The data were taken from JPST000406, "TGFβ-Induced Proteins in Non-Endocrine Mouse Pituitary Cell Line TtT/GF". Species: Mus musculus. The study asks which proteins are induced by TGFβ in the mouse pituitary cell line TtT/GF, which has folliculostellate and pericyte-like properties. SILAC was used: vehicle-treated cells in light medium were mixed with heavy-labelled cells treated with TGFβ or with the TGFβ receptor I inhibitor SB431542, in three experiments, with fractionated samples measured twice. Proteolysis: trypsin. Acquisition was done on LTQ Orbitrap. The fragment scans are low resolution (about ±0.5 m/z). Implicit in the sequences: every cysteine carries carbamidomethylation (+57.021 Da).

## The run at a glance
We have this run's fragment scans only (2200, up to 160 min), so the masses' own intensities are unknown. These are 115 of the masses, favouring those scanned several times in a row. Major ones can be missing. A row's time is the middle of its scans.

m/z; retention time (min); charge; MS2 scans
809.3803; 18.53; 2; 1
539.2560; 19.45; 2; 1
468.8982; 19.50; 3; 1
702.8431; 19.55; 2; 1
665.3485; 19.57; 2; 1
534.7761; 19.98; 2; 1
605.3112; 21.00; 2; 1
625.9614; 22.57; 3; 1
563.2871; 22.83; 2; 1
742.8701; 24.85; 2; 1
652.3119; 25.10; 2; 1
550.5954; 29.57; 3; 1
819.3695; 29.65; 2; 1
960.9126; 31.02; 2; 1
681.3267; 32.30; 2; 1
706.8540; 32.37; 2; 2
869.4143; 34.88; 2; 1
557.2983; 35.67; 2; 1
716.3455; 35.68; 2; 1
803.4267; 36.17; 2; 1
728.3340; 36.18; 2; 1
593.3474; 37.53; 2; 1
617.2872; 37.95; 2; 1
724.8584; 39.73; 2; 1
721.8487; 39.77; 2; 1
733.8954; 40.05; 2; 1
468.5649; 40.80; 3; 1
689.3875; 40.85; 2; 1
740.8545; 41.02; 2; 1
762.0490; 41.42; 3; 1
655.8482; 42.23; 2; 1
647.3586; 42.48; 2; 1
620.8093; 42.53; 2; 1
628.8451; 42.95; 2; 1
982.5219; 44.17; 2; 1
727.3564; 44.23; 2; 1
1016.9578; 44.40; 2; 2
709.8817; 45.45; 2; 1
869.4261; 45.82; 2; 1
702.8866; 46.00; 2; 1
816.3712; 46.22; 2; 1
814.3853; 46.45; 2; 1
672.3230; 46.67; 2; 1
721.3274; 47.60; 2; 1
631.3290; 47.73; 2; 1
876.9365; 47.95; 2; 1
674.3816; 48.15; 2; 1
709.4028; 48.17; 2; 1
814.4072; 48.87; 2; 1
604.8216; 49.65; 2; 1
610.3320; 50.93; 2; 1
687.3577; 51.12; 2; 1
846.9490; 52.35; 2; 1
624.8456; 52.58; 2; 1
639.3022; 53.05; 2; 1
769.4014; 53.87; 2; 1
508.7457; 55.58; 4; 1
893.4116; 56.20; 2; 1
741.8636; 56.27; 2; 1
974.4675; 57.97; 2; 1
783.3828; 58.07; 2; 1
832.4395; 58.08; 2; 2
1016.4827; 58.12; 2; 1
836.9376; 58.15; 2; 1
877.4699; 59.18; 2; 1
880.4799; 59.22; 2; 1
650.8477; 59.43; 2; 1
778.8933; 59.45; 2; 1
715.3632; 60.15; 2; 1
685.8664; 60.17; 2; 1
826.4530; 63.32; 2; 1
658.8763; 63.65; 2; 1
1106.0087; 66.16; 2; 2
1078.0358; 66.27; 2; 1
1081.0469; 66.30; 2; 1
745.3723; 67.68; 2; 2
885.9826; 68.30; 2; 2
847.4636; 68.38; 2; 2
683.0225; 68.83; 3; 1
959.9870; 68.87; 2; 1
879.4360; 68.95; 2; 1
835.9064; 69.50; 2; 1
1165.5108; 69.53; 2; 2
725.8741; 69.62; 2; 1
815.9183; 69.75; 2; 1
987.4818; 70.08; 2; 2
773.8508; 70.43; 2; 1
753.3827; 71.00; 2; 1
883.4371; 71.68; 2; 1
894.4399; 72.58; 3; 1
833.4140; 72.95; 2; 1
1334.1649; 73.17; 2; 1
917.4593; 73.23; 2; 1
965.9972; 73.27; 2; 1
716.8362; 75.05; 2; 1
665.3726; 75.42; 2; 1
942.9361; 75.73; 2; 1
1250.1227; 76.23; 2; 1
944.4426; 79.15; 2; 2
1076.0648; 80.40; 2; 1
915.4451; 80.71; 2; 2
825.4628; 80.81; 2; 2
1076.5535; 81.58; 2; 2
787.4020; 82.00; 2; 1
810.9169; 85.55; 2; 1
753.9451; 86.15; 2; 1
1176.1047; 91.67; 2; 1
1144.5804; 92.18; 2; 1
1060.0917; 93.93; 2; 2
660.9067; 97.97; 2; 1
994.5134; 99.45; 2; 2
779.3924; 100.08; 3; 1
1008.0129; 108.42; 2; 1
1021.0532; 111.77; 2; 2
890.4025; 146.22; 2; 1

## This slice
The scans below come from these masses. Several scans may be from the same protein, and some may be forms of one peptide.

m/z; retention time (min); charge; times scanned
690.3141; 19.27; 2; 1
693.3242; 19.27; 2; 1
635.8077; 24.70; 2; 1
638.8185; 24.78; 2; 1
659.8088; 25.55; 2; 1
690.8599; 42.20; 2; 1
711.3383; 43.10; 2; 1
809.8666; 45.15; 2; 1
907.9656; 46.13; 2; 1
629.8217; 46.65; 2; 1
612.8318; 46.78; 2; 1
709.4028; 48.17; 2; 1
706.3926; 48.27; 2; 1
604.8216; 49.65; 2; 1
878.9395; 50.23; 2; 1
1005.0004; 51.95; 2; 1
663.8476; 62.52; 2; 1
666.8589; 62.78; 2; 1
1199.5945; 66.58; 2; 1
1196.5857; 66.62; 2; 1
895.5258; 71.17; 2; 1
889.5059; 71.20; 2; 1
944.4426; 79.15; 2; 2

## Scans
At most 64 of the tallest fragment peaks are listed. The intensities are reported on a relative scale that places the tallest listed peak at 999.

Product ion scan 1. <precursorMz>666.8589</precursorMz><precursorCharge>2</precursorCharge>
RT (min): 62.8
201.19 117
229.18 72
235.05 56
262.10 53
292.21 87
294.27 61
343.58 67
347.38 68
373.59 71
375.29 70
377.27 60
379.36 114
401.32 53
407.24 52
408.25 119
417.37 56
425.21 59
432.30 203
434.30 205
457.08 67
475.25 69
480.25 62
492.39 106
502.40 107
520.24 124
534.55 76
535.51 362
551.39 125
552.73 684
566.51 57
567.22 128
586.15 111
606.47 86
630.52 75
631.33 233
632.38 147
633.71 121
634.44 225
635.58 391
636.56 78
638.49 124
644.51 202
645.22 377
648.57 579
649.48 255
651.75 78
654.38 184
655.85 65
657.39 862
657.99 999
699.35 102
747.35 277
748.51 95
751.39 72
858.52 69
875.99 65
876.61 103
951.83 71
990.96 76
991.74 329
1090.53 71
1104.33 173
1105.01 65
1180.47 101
Best candidate: DIIDELVTSGHK(+6.02)
Probability: 99%
Fragment matches:
347.38 → y(3)
434.30 → y(4)
535.51 → y(5)
634.44 → y(6)
747.35 → y(7)
876.61 → y(8)
991.74 → y(9)
552.73 → y(10)^2
229.18 → b(2)
586.15 → b(5)
699.35 → b(6)
1180.47 → b(11)
417.37 → y(4)-NH3
858.52 → y(8)-H2O
201.19 → a(2)
657.99 → precursor-H2O^2
748.51 → y(7) 13C

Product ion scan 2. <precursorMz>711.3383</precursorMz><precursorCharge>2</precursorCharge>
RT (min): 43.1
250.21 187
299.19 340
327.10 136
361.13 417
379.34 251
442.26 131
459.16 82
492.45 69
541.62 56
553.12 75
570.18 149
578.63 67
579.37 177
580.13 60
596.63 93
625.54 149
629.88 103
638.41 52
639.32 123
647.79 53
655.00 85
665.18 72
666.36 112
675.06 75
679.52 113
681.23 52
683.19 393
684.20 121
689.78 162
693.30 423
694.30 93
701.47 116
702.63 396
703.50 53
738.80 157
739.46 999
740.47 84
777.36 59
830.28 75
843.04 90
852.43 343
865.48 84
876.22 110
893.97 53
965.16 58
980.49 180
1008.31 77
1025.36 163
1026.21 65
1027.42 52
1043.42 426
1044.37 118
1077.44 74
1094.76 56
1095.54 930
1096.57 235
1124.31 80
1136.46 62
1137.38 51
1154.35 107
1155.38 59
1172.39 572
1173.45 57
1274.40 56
Best candidate: YYDQICSIEPK(+6.02)
Probability: 99%
Fragment matches:
250.21 → y(2)
379.34 → y(3)
492.45 → y(4)
579.37 → y(5)
739.46 → y(6)
852.43 → y(7)
980.49 → y(8)
1095.54 → y(9)
629.88 → y(10)^2
327.10 → b(2)
442.26 → b(3)
570.18 → b(4)
683.19 → b(5)
1043.42 → b(8)
1172.39 → b(9)
1077.44 → y(9)-H2O
553.12 → b(4)-NH3
665.18 → b(5)-H2O
1025.36 → b(8)-H2O
299.19 → a(2)
361.13 → y(6)-H2O^2 or y(3)-H2O
702.63 → precursor-H2O^2
684.20 → b(5) 13C
740.47 → y(6) 13C
1026.21 → b(8)-H2O 13C
1044.37 → b(8) 13C
1096.57 → y(9) 13C
1173.45 → b(9) 13C

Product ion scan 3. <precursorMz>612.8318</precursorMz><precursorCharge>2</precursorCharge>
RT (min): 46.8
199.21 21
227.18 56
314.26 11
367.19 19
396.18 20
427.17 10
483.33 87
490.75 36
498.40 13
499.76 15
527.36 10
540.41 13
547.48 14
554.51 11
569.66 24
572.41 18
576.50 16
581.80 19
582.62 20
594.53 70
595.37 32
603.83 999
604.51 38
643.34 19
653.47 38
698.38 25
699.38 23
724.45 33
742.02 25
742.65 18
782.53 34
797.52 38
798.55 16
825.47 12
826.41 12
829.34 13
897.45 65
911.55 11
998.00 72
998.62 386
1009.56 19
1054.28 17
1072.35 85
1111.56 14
Best candidate: ILTDEAVSGWK(+6.02)
Probability: 99%
Fragment matches:
483.33 → y(4)
653.47 → y(6)
782.53 → y(7)
897.45 → y(8)
998.62 → y(9)
227.18 → b(2)
1072.35 → b(10)
490.75 → y(9)-H2O^2
724.45 → b(7)-H2O
199.21 → a(2)
603.83 → precursor-H2O^2

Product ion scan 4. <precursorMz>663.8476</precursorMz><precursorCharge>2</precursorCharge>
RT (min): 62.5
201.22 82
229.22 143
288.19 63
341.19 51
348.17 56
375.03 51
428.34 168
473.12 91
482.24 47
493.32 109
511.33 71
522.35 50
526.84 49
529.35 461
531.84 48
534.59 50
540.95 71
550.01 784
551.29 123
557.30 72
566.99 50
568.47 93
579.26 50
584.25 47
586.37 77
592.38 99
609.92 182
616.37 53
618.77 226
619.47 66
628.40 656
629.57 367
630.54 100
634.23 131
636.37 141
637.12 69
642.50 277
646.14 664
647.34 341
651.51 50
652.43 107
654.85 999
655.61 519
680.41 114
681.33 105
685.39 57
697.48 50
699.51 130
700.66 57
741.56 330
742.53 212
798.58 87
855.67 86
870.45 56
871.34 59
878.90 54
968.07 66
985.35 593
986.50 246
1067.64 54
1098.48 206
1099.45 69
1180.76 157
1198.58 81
Compared with scan 1, this peptide measures about 6.02 Da lighter. Shared peaks include that scan's b(2), b(5), b(6) and b(11). Shifted by that mass: scan 1's y(3) to 341.19, y(4) to 428.34, y(5) to 529.35, y(6) to 628.40, y(7) to 741.56.
Best candidate: DIIDELVTSGHK
Probability: 99%
Fragment matches:
341.19 → y(3)
428.34 → y(4)
529.35 → y(5)
628.40 → y(6)
741.56 → y(7)
870.45 → y(8)
985.35 → y(9)
493.32 → y(9)^2
1098.48 → y(10)
550.01 → y(10)^2
229.22 → b(2)
586.37 → b(5)
699.51 → b(6)
798.58 → b(7)
1180.76 → b(11)
511.33 → y(5)-H2O
568.47 → b(5)-H2O
201.22 → a(2)
654.85 → precursor-H2O^2
700.66 → b(6) 13C
1099.45 → y(10) 13C

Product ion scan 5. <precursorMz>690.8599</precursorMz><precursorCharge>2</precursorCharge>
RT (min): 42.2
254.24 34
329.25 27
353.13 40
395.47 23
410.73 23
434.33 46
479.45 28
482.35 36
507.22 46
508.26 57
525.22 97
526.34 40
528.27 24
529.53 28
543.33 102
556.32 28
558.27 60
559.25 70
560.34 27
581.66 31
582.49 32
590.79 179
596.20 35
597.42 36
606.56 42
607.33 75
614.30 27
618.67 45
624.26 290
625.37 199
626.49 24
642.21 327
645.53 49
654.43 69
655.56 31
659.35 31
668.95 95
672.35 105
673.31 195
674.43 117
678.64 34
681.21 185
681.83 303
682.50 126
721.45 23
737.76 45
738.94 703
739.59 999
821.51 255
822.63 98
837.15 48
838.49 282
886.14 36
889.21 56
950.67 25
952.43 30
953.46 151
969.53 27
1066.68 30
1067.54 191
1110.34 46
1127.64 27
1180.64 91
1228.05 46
Best candidate: VTLNDVPCEVTK(+6.02)
Probability: 99%
Fragment matches:
254.24 → y(2)
353.13 → y(3)
482.35 → y(4)
642.21 → y(5)
739.59 → y(6)
838.49 → y(7)
953.46 → y(8)
1067.54 → y(9)
1180.64 → y(10)
590.79 → y(10)^2
543.33 → b(5)
1127.64 → b(10)
821.51 → y(7)-NH3
525.22 → b(5)-H2O
624.26 → b(6)-H2O or y(5)-H2O
681.83 → precursor-H2O^2
822.63 → y(7)-NH3 13C

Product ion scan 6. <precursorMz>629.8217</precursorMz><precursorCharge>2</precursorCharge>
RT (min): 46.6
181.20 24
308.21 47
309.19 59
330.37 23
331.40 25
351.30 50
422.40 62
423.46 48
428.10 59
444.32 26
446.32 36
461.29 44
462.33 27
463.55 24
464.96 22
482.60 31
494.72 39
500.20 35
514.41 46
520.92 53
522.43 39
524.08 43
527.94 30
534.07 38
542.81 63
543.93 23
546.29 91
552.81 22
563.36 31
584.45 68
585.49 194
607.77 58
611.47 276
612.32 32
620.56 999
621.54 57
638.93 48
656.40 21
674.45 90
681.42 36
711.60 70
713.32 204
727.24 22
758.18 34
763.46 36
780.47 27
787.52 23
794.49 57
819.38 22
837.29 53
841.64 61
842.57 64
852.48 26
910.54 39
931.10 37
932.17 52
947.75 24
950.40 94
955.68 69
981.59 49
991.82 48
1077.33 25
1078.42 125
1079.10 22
Best candidate: SSELEQYLQR(+6.02)
Probability: 99%
Fragment matches:
181.20 → y(1)
309.19 → y(2)
422.40 → y(3)
585.49 → y(4)
713.32 → y(5)
842.57 → y(6)
955.68 → y(7)
546.29 → b(5)
674.45 → b(6)
837.29 → b(7)
950.40 → b(8)
1078.42 → b(9)
656.40 → b(6)-H2O
819.38 → b(7)-H2O
620.56 → precursor-H2O^2

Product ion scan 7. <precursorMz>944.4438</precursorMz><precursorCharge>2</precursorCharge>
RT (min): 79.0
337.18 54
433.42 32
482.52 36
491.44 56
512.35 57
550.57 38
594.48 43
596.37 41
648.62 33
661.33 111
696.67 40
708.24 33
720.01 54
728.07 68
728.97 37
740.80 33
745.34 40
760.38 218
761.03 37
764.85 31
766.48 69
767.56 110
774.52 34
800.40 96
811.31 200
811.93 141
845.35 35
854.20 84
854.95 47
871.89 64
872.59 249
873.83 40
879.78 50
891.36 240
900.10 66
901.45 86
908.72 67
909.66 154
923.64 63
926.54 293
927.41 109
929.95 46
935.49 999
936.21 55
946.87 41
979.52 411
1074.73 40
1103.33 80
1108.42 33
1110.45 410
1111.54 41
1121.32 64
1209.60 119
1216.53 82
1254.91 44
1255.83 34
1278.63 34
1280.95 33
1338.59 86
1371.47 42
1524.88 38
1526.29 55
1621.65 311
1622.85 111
Best candidate: EHPWEVMPDLYFYR(+6.02)
Probability: 99%
Fragment matches:
491.44 → y(3)
767.56 → y(5)
979.52 → y(7)
1110.45 → y(8)
1209.60 → y(9)
1338.59 → y(10)
1524.88 → y(11)
1621.65 → y(12)
811.31 → y(12)^2
909.66 → b(7)
1121.32 → b(9)
661.33 → b(5)-H2O
760.38 → b(6)-H2O
891.36 → b(7)-H2O
1103.33 → b(9)-H2O
1216.53 → b(10)-H2O
935.49 → precursor-H2O^2
1111.54 → y(8) 13C

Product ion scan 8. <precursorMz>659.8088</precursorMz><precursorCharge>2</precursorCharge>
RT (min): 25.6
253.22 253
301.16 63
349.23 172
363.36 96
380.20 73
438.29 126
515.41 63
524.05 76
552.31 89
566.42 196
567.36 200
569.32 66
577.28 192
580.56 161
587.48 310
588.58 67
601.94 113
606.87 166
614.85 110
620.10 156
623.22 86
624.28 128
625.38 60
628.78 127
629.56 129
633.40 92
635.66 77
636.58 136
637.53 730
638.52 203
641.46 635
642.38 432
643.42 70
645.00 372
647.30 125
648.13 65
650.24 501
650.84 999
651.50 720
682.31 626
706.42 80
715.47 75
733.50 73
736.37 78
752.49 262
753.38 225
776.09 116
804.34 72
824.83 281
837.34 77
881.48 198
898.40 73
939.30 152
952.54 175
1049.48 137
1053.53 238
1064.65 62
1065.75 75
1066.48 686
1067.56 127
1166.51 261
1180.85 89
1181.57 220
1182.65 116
Best candidate: HDNAEDAWNLK(+6.02)
Probability: 99%
Fragment matches:
380.20 → y(3)
566.42 → y(4)
637.53 → y(5)
752.49 → y(6)
881.48 → y(7)
952.54 → y(8)
1066.48 → y(9)
1181.57 → y(10)
253.22 → b(2)
438.29 → b(4)
567.36 → b(5)
682.31 → b(6)
753.38 → b(7)
939.30 → b(8)
1053.53 → b(9)
1166.51 → b(10)
363.36 → y(3)-NH3
349.23 → b(3)-H2O
736.37 → b(7)-NH3
650.84 → precursor-H2O^2
638.52 → y(5) 13C
1067.56 → y(9) 13C
1182.65 → y(10) 13C

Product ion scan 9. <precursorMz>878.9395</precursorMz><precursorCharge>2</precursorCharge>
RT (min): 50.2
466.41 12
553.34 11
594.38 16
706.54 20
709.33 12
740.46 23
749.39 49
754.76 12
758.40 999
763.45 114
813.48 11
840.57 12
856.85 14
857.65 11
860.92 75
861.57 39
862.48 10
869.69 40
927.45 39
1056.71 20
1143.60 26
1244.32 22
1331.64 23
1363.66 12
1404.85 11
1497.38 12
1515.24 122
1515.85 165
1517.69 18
Best candidate: LQPSSTSESMDQLLSK(+6.02)
Probability: 99%
Fragment matches:
466.41 → y(4)
594.38 → y(5)
709.33 → y(6)
927.45 → y(8)
1056.71 → y(9)
1143.60 → y(10)
1331.64 → y(12)
1515.85 → y(14)
758.40 → y(14)^2
1517.69 → b(14)
749.39 → y(14)-H2O^2

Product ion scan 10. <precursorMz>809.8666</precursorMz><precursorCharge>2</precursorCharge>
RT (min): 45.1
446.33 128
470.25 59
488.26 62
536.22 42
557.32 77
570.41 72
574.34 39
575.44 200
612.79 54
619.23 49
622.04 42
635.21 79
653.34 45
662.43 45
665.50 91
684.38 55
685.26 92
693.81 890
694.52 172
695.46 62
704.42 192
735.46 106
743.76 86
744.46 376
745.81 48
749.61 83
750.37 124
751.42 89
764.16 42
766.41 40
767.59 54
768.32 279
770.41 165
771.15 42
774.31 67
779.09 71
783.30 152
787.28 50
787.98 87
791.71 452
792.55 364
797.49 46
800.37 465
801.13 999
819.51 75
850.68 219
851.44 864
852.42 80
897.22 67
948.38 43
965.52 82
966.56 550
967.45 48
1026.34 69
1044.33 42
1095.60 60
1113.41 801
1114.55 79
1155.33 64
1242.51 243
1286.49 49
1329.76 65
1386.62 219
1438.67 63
Best candidate: MTGSEFDFEEMK(+6.02)R(+6.02)
Probability: 99%
Fragment matches:
446.33 → y(3)
575.44 → y(4)
704.42 → y(5)
851.44 → y(6)
966.56 → y(7)
1113.41 → y(8)
1242.51 → y(9)
1329.76 → y(10)
665.50 → y(10)^2
1386.62 → y(11)
693.81 → y(11)^2
744.46 → y(12)^2
653.34 → b(6)
768.32 → b(7)
1044.33 → b(9)
1438.67 → b(12)
1095.60 → y(8)-H2O
735.46 → y(12)-H2O^2
488.26 → b(5)-H2O
635.21 → b(6)-H2O
750.37 → b(7)-H2O
1026.34 → b(9)-H2O
1286.49 → b(11)-H2O
801.13 → precursor-H2O^2
852.42 → y(6) 13C
967.45 → y(7) 13C
1114.55 → y(8) 13C

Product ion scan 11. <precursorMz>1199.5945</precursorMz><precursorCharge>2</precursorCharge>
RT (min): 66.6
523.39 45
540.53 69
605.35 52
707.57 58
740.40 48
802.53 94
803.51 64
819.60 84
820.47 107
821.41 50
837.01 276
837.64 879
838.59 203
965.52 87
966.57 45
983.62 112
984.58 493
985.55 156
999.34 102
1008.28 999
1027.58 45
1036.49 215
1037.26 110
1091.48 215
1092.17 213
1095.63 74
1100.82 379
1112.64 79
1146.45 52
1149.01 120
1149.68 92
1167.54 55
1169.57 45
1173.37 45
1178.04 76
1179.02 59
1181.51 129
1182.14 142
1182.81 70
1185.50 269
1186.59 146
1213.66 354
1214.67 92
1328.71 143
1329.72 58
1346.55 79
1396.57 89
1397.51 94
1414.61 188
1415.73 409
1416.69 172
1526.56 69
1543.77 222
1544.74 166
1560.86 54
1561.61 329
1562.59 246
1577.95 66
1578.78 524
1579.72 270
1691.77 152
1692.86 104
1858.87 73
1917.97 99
Best candidate: TPQGPPEIYSDTQFPSLQSTAK(+6.02)
Probability: 99%
Fragment matches:
740.40 → y(7)
984.58 → y(9)
1112.64 → y(10)
1213.66 → y(11)
1328.71 → y(12)
1415.73 → y(13)
1578.78 → y(14)
1691.77 → y(15)
1917.97 → y(17)
1008.28 → y(18)^2
1036.49 → y(19)^2
1100.82 → y(20)^2
1149.01 → y(21)^2
820.47 → b(8)
983.62 → b(9)
1185.50 → b(11)
1414.61 → b(13)
1561.61 → b(14)
1858.87 → b(17)
523.39 → y(5)-NH3
1095.63 → y(10)-NH3
1560.86 → y(14)-H2O
1027.58 → y(19)-H2O^2
802.53 → b(8)-H2O
965.52 → b(9)-H2O
1167.54 → b(11)-H2O
1396.57 → b(13)-H2O
1543.77 → b(14)-H2O
837.64 → y(8) or y(15)-H2O^2
821.41 → b(8) 13C
985.55 → y(9) 13C
1186.59 → b(11) 13C
1214.67 → y(11) 13C
1329.72 → y(12) 13C
1416.69 → y(13) 13C
1544.74 → b(14)-H2O 13C
1562.59 → b(14) 13C
1579.72 → y(14) 13C
1692.86 → y(15) 13C

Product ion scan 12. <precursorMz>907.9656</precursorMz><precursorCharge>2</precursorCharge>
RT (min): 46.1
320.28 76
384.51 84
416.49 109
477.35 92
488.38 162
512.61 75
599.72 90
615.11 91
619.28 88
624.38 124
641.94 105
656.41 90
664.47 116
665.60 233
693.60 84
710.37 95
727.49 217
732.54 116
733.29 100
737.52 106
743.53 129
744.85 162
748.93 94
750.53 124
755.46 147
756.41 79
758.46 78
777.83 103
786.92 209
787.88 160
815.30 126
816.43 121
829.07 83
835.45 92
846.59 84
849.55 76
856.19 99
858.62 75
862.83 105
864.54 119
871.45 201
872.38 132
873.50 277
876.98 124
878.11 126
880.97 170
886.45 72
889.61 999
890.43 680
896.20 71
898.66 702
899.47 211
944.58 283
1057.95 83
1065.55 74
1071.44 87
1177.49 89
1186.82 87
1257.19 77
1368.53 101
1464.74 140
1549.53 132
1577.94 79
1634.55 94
Best candidate: VSELEAELAEQQHLGR(+6.02)
Probability: 99%
Fragment matches:
488.38 → y(4)
873.50 → y(7)
944.58 → y(8)
1186.82 → y(10)
750.53 → y(13)^2
858.62 → y(15)^2
758.46 → b(7)
871.45 → b(8)
1071.44 → b(10)
1464.74 → b(13)
1577.94 → b(14)
727.49 → y(6)-NH3
849.55 → y(15)-H2O^2
898.66 → precursor-H2O^2
872.38 → b(8) 13C

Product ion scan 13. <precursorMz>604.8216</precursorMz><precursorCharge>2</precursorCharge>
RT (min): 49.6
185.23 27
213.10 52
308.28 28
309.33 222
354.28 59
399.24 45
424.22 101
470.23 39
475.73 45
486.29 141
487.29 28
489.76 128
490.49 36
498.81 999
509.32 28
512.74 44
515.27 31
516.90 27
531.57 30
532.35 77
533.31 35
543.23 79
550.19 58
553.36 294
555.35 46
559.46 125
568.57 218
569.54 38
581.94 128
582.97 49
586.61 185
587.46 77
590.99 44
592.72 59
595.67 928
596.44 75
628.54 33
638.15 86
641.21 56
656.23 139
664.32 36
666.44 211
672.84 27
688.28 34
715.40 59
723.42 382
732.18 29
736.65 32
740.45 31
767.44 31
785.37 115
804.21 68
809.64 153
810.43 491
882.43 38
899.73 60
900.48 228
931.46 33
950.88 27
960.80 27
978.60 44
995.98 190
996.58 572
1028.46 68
Best candidate: VLWSGLEDQR(+6.02)
Probability: 99%
Fragment matches:
309.33 → y(2)
424.22 → y(3)
553.36 → y(4)
666.44 → y(5)
723.42 → y(6)
810.43 → y(7)
996.58 → y(8)
498.81 → y(8)^2
213.10 → b(2)
399.24 → b(3)
486.29 → b(4)
543.23 → b(5)
656.23 → b(6)
785.37 → b(7)
900.48 → b(8)
1028.46 → b(9)
978.60 → y(8)-H2O
489.76 → y(8)-H2O^2
767.44 → b(7)-H2O
882.43 → b(8)-H2O
185.23 → a(2)
595.67 → precursor-H2O^2
487.29 → b(4) 13C

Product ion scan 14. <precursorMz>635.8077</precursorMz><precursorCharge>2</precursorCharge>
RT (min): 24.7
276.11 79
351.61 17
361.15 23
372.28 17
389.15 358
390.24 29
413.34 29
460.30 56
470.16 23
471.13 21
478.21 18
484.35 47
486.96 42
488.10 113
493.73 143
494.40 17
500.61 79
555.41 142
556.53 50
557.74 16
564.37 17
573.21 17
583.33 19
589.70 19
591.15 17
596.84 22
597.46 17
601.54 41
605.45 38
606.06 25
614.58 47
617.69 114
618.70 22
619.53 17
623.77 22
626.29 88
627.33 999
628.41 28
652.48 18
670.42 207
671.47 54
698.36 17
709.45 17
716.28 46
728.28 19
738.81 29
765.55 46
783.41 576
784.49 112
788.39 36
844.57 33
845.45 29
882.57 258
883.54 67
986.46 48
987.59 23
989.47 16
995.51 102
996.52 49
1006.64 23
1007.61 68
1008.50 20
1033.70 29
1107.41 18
Best candidate: CDLVLDAAHEK
Probability: 99%
Fragment matches:
413.34 → y(3)
484.35 → y(4)
555.41 → y(5)
670.42 → y(6)
783.41 → y(7)
882.57 → y(8)
389.15 → b(3)
488.10 → b(4)
716.28 → b(6)
765.55 → y(7)-H2O
470.16 → b(4)-H2O
361.15 → a(3)
460.30 → a(4)
995.51 → b(9) or y(9)
390.24 → b(3) 13C
556.53 → y(5) 13C
671.47 → y(6) 13C
784.49 → y(7) 13C
883.54 → y(8) 13C

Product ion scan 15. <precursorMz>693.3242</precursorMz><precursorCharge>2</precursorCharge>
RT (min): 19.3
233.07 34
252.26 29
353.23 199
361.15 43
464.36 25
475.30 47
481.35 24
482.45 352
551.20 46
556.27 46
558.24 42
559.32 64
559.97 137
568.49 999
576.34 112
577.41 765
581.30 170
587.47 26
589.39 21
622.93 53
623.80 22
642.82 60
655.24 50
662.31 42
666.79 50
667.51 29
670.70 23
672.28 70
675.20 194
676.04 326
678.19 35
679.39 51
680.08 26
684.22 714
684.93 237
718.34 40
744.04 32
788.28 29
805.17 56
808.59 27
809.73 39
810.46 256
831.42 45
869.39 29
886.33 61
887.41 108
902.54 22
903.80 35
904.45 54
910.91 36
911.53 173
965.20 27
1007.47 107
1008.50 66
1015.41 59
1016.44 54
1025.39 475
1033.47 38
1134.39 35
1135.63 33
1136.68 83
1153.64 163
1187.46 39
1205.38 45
Best candidate: TMQNTNDVETAR(+6.02)
Probability: 99%
Fragment matches:
252.26 → y(2)
353.23 → y(3)
482.45 → y(4)
581.30 → y(5)
810.46 → y(7)
911.53 → y(8)
1025.39 → y(9)
1153.64 → y(10)
577.41 → y(10)^2
642.82 → y(11)^2
233.07 → b(2)
361.15 → b(3)
475.30 → b(4)
576.34 → b(5)
904.45 → b(8)
1033.47 → b(9)
1134.39 → b(10)
464.36 → y(4)-H2O
679.39 → y(6)-NH3
1007.47 → y(9)-H2O
568.49 → y(10)-H2O^2
558.24 → b(5)-H2O
559.32 → b(5)-NH3
672.28 → b(6)-H2O
788.28 → b(7)-NH3
886.33 → b(8)-H2O
887.41 → b(8)-NH3
1015.41 → b(9)-H2O
1187.46 → b(11)-H2O
662.31 → a(6)
684.22 → precursor-H2O^2

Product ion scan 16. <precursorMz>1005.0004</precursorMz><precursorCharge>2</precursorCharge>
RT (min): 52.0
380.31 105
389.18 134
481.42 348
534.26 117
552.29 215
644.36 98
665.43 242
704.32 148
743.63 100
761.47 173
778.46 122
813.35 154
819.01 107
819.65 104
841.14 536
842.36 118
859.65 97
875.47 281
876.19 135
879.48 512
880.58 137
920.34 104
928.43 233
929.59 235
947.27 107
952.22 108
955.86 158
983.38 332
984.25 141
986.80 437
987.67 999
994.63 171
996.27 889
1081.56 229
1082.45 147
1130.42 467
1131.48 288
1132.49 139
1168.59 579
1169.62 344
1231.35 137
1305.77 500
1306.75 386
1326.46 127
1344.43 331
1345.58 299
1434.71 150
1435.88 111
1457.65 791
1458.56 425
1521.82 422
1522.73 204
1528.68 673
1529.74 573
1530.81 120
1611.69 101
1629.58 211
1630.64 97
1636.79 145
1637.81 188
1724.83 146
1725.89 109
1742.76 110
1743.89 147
Best candidate: VCIDSEHSSDTLLATLNK(+6.02)
Probability: 99%
Fragment matches:
380.31 → y(3)
481.42 → y(4)
552.29 → y(5)
665.43 → y(6)
778.46 → y(7)
879.48 → y(8)
994.63 → y(9)
1081.56 → y(10)
1168.59 → y(11)
1305.77 → y(12)
1434.71 → y(13)
1521.82 → y(14)
1636.79 → y(15)
819.01 → y(15)^2
875.47 → y(16)^2
704.32 → b(6)
841.14 → b(7)
928.43 → b(8)
1130.42 → b(10)
1231.35 → b(11)
1344.43 → b(12)
1457.65 → b(13)
1528.68 → b(14)
1629.58 → b(15)
1742.76 → b(16)
534.26 → y(5)-H2O
644.36 → y(12)-H2O^2
1326.46 → b(12)-H2O
1611.69 → b(15)-H2O
1724.83 → b(16)-H2O
813.35 → a(7)
761.47 → y(7)-NH3 or y(14)^2
996.27 → precursor-H2O^2
880.58 → y(8) 13C
1082.45 → y(10) 13C
1131.48 → b(10) 13C
1169.62 → y(11) 13C
1306.75 → y(12) 13C
1345.58 → b(12) 13C
1435.88 → y(13) 13C
1458.56 → b(13) 13C
1522.73 → y(14) 13C
1529.74 → b(14) 13C
1630.64 → b(15) 13C
1725.89 → b(16)-H2O 13C
1743.89 → b(16) 13C

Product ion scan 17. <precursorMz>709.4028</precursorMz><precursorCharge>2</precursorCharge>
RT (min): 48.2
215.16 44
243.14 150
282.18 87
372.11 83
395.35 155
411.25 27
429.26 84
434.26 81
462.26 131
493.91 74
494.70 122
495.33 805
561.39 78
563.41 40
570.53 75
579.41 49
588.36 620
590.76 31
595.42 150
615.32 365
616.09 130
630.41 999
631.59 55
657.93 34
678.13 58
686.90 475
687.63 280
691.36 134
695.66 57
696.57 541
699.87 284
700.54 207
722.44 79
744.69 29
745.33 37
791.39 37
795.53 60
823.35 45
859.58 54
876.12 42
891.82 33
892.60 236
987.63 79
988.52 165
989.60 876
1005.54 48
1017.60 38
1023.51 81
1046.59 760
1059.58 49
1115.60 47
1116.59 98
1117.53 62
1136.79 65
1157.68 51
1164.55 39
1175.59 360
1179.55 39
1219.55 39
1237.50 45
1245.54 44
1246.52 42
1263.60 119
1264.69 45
Best candidate: LEEGPPVTTVLTR(+6.02)
Probability: 99%
Fragment matches:
282.18 → y(2)
395.35 → y(3)
595.42 → y(5)
696.57 → y(6)
795.53 → y(7)
892.60 → y(8)
989.60 → y(9)
495.33 → y(9)^2
1046.59 → y(10)
1175.59 → y(11)
588.36 → y(11)^2
243.14 → b(2)
372.11 → b(3)
429.26 → b(4)
722.44 → b(7)
823.35 → b(8)
1023.51 → b(10)
1136.79 → b(11)
1157.68 → y(11)-H2O
579.41 → y(11)-H2O^2
411.25 → b(4)-H2O
1005.54 → b(10)-H2O
215.16 → a(2)
700.54 → precursor-H2O^2

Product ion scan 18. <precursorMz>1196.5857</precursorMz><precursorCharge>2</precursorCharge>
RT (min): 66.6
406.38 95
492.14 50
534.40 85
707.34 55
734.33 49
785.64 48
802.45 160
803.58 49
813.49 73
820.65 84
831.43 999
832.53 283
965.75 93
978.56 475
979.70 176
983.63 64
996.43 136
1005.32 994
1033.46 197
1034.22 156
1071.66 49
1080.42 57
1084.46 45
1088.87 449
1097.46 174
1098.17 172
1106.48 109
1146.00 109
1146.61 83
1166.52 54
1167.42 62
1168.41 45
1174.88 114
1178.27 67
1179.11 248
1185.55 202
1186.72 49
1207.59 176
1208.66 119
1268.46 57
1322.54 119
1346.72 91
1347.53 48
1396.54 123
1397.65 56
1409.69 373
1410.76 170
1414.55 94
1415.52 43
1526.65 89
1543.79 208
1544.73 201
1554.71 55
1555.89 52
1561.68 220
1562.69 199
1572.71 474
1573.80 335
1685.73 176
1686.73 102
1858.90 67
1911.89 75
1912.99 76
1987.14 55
Relative to scan 11, the neutral mass is about 6.02 Da lighter. Shared peaks include scan 11's b(9), b(11), b(13), b(14) and b(17). Shifted by that mass: scan 11's y(7) to 734.33, y(9) to 978.56, y(10) to 1106.48, y(11) to 1207.59, y(12) to 1322.54.
Best candidate: TPQGPPEIYSDTQFPSLQSTAK
Probability: 99%
Fragment matches:
406.38 → y(4)
534.40 → y(5)
734.33 → y(7)
831.43 → y(8)
978.56 → y(9)
1106.48 → y(10)
1207.59 → y(11)
1322.54 → y(12)
1409.69 → y(13)
1572.71 → y(14)
1685.73 → y(15)
1911.89 → y(17)
1005.32 → y(18)^2
1033.46 → y(19)^2
1097.46 → y(20)^2
1146.00 → y(21)^2
707.34 → b(7)
983.63 → b(9)
1185.55 → b(11)
1414.55 → b(13)
1561.68 → b(14)
1858.90 → b(17)
813.49 → y(8)-H2O
1554.71 → y(14)-H2O
802.45 → b(8)-H2O
1167.42 → b(11)-H2O
1268.46 → b(12)-H2O
1396.54 → b(13)-H2O
1543.79 → b(14)-H2O
803.58 → b(8)-H2O 13C
832.53 → y(8) 13C
979.70 → y(9) 13C
1186.72 → b(11) 13C
1208.66 → y(11) 13C
1410.76 → y(13) 13C
1415.52 → b(13) 13C
1544.73 → b(14)-H2O 13C
1555.89 → y(14)-H2O 13C
1562.69 → b(14) 13C
1573.80 → y(14) 13C
1686.73 → y(15) 13C
1912.99 → y(17) 13C

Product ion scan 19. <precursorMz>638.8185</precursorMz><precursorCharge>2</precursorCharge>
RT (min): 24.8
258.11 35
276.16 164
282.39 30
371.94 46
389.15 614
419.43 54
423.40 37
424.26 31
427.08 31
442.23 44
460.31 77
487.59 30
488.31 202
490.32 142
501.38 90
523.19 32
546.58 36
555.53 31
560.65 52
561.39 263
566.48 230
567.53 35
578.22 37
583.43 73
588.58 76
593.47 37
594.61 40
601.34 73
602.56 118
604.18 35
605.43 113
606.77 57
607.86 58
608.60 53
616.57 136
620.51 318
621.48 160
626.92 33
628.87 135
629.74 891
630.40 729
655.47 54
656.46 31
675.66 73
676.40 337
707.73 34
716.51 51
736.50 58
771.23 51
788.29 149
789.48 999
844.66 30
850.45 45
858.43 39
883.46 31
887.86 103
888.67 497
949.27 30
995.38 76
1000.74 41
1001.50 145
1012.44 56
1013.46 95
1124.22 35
Relative to scan 14, the neutral mass is about 6.02 Da heavier. Recurring here: scan 14's b(3), b(4) and b(6). Shifted by that mass: scan 14's y(3) to 419.43, y(4) to 490.32, y(5) to 561.39, y(6) to 676.40, y(7) to 789.48.
Best candidate: CDLVLDAAHEK(+6.02)
Probability: 99%
Fragment matches:
419.43 → y(3)
490.32 → y(4)
561.39 → y(5)
676.40 → y(6)
789.48 → y(7)
888.67 → y(8)
1001.50 → y(9)
501.38 → y(9)^2
276.16 → b(2)
389.15 → b(3)
488.31 → b(4)
601.34 → b(5)
716.51 → b(6)
858.43 → b(8)
258.11 → b(2)-H2O
583.43 → b(5)-H2O
460.31 → a(4)
629.74 → precursor-H2O^2

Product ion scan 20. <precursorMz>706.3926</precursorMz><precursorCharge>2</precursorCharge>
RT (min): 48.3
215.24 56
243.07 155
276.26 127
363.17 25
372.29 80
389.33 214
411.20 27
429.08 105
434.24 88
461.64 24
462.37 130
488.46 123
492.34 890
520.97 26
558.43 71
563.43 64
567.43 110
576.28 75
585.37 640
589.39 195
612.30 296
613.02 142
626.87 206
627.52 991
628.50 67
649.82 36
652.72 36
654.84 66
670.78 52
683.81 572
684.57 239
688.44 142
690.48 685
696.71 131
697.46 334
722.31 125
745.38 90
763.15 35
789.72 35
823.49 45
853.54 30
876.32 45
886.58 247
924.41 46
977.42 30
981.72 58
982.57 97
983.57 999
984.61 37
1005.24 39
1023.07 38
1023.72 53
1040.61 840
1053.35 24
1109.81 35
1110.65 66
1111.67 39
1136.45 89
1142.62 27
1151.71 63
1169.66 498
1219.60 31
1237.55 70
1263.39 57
Compared with scan 17, the neutral mass is about 6.02 Da lighter. Shared peaks include that scan's b(2), b(4), b(7), b(8) and b(11). Moved by the same mass: scan 17's y(2) to 276.26, y(3) to 389.33, y(5) to 589.39, y(6) to 690.48, y(8) to 886.58.
Best candidate: LEEGPPVTTVLTR
Probability: 99%
Fragment matches:
276.26 → y(2)
389.33 → y(3)
488.46 → y(4)
589.39 → y(5)
690.48 → y(6)
886.58 → y(8)
983.57 → y(9)
492.34 → y(9)^2
1040.61 → y(10)
520.97 → y(10)^2
1169.66 → y(11)
585.37 → y(11)^2
649.82 → y(12)^2
243.07 → b(2)
429.08 → b(4)
722.31 → b(7)
823.49 → b(8)
924.41 → b(9)
1136.45 → b(11)
1237.55 → b(12)
1151.71 → y(11)-H2O
411.20 → b(4)-H2O
1219.60 → b(12)-H2O
215.24 → a(2)
697.46 → precursor-H2O^2
984.61 → y(9) 13C

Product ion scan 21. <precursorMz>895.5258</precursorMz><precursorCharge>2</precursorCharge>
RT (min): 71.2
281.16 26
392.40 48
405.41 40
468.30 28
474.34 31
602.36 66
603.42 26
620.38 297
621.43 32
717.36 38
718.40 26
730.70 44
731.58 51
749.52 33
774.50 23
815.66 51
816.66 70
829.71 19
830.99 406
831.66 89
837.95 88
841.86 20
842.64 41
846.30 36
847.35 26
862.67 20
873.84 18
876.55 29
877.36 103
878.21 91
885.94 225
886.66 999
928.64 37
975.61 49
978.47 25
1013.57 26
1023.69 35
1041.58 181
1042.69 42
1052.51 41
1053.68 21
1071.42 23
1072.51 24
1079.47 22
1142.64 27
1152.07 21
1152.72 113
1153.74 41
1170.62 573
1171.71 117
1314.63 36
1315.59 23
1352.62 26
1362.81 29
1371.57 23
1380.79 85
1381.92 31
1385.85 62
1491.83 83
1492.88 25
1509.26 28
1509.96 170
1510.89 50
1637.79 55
Best candidate: EIR(+6.02)PALELLEPIEQK(+6.02)
Probability: 99%
Fragment matches:
281.16 → y(2)
620.38 → y(5)
749.52 → y(6)
862.67 → y(7)
975.61 → y(8)
1385.85 → y(12)
774.50 → y(13)^2
830.99 → y(14)^2
405.41 → b(3)
815.66 → b(7)
928.64 → b(8)
1041.58 → b(9)
1170.62 → b(10)
1380.79 → b(12)
1509.96 → b(13)
1637.79 → b(14)
602.36 → y(5)-H2O
1023.69 → b(9)-H2O
1152.72 → b(10)-H2O
1362.81 → b(12)-H2O
1491.83 → b(13)-H2O
474.34 → a(4)
1013.57 → a(9)
1142.64 → a(10)
886.66 → precursor-H2O^2
621.43 → y(5) 13C
1042.69 → b(9) 13C
1171.71 → b(10) 13C
1381.92 → b(12) 13C
1510.89 → b(13) 13C

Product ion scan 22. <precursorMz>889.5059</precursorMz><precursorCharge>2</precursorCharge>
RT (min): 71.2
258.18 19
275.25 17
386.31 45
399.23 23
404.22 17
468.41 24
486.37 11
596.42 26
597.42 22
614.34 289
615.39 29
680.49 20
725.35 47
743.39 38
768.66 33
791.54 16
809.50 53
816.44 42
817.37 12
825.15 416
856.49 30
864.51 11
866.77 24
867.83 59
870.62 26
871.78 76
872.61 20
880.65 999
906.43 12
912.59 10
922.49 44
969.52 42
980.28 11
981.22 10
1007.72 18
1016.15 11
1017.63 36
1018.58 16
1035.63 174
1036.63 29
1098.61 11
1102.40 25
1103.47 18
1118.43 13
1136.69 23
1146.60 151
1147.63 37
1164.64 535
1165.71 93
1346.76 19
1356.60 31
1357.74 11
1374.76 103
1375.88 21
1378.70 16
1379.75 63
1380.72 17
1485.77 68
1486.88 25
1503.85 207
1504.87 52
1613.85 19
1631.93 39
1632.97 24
Best candidate: EIRPALELLEPIEQK
Probability: 99%
Fragment matches:
404.22 → y(3)
614.34 → y(5)
743.39 → y(6)
856.49 → y(7)
969.52 → y(8)
1379.75 → y(12)
768.66 → y(13)^2
825.15 → y(14)^2
399.23 → b(3)
809.50 → b(7)
922.49 → b(8)
1035.63 → b(9)
1164.64 → b(10)
1374.76 → b(12)
1503.85 → b(13)
386.31 → y(3)-H2O
596.42 → y(5)-H2O
725.35 → y(6)-H2O
1017.63 → b(9)-H2O
1146.60 → b(10)-H2O
1485.77 → b(13)-H2O
1613.85 → b(14)-H2O
468.41 → a(4)
1136.69 → a(10)
880.65 → precursor-H2O^2
615.39 → y(5) 13C
1036.63 → b(9) 13C
1165.71 → b(10) 13C
1375.88 → b(12) 13C
1380.72 → y(12) 13C
1504.87 → b(13) 13C

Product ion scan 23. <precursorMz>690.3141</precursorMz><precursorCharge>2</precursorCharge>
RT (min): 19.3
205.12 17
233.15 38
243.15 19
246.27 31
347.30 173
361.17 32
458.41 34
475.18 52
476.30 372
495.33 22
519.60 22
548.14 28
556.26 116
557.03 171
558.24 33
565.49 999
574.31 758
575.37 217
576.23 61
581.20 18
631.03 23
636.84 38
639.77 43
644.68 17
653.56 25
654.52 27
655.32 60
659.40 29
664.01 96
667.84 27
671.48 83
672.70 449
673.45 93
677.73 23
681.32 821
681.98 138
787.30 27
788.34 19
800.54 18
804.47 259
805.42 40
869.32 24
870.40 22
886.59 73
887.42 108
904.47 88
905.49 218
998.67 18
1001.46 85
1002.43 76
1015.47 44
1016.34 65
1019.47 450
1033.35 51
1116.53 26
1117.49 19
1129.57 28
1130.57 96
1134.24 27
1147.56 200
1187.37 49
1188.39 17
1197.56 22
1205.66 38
Compared with scan 15, this peptide measures about 6.02 Da lighter. Recurring here: scan 15's b(2), b(3), b(4), b(8) and b(9). Shifted by that mass: scan 15's y(2) to 246.27, y(3) to 347.30, y(4) to 476.30, y(5) to 575.37, y(7) to 804.47.
Best candidate: TMQNTNDVETAR
Probability: 99%
Fragment matches:
246.27 → y(2)
347.30 → y(3)
476.30 → y(4)
575.37 → y(5)
804.47 → y(7)
905.49 → y(8)
1019.47 → y(9)
1147.56 → y(10)
574.31 → y(10)^2
639.77 → y(11)^2
233.15 → b(2)
361.17 → b(3)
475.18 → b(4)
904.47 → b(8)
1033.35 → b(9)
1205.66 → b(11)
1001.46 → y(9)-H2O
1129.57 → y(10)-H2O
1130.57 → y(10)-NH3
565.49 → y(10)-H2O^2
1015.47 → b(9)-H2O
1116.53 → b(10)-H2O
205.12 → a(2)
887.42 → b(8)-NH3 or y(8)-H2O
681.32 → precursor-H2O^2

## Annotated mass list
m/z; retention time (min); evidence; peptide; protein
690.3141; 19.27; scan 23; TMQNTNDVETAR; Ctnnb1
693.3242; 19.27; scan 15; TMQNTNDVETAR(+6.02); Ctnnb1
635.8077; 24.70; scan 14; CDLVLDAAHEK; Atxn2
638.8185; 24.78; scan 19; CDLVLDAAHEK(+6.02); Atxn2
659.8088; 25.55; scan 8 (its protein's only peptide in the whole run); HDNAEDAWNLK(+6.02); Lrpprc (rests on one peptide)
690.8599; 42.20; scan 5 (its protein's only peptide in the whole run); VTLNDVPCEVTK(+6.02); Plxnb2 (rests on one peptide)
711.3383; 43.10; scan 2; YYDQICSIEPK(+6.02); Pdcd6ip
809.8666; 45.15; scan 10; MTGSEFDFEEMK(+6.02)R(+6.02); Gdi2
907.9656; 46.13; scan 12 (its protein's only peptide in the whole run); VSELEAELAEQQHLGR(+6.02); Hip1 (rests on one peptide)
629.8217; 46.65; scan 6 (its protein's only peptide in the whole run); SSELEQYLQR(+6.02); Swap70 (rests on one peptide)
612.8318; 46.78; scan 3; ILTDEAVSGWK(+6.02); Usp9x
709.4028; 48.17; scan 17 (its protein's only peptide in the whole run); LEEGPPVTTVLTR(+6.02); Pdha1 (rests on one peptide)
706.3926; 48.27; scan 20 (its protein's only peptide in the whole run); LEEGPPVTTVLTR; Pdha1 (rests on one peptide)
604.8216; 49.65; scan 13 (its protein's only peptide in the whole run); VLWSGLEDQR(+6.02); Itga3 (rests on one peptide)
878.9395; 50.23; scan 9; LQPSSTSESMDQLLSK(+6.02); Atxn2
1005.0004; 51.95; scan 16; VCIDSEHSSDTLLATLNK(+6.02); Atox1
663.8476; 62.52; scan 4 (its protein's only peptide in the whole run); DIIDELVTSGHK; Dst (rests on one peptide)
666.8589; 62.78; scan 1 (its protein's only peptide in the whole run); DIIDELVTSGHK(+6.02); Dst (rests on one peptide)
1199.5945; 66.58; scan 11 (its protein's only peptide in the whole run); TPQGPPEIYSDTQFPSLQSTAK(+6.02); Cdv3 (rests on one peptide)
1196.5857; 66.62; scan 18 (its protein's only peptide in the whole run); TPQGPPEIYSDTQFPSLQSTAK; Cdv3 (rests on one peptide)
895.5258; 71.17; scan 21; EIR(+6.02)PALELLEPIEQK(+6.02); Gdi2
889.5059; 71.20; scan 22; EIRPALELLEPIEQK; Gdi2
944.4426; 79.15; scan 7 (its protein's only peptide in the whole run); EHPWEVMPDLYFYR(+6.02); Rpsa (rests on one peptide)

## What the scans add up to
- Scans 9, 14 and 19: 2 peptides of Ataxin-2 (Atxn2, O70305). These scans cover residues 271-281 and 775-790 of its 1285 residues.
- Scans 10, 21 and 22: 2 peptides of Rab GDP dissociation inhibitor beta (Gdi2, Q61598). These scans cover residues 365-379 and 424-436 of its 445 residues.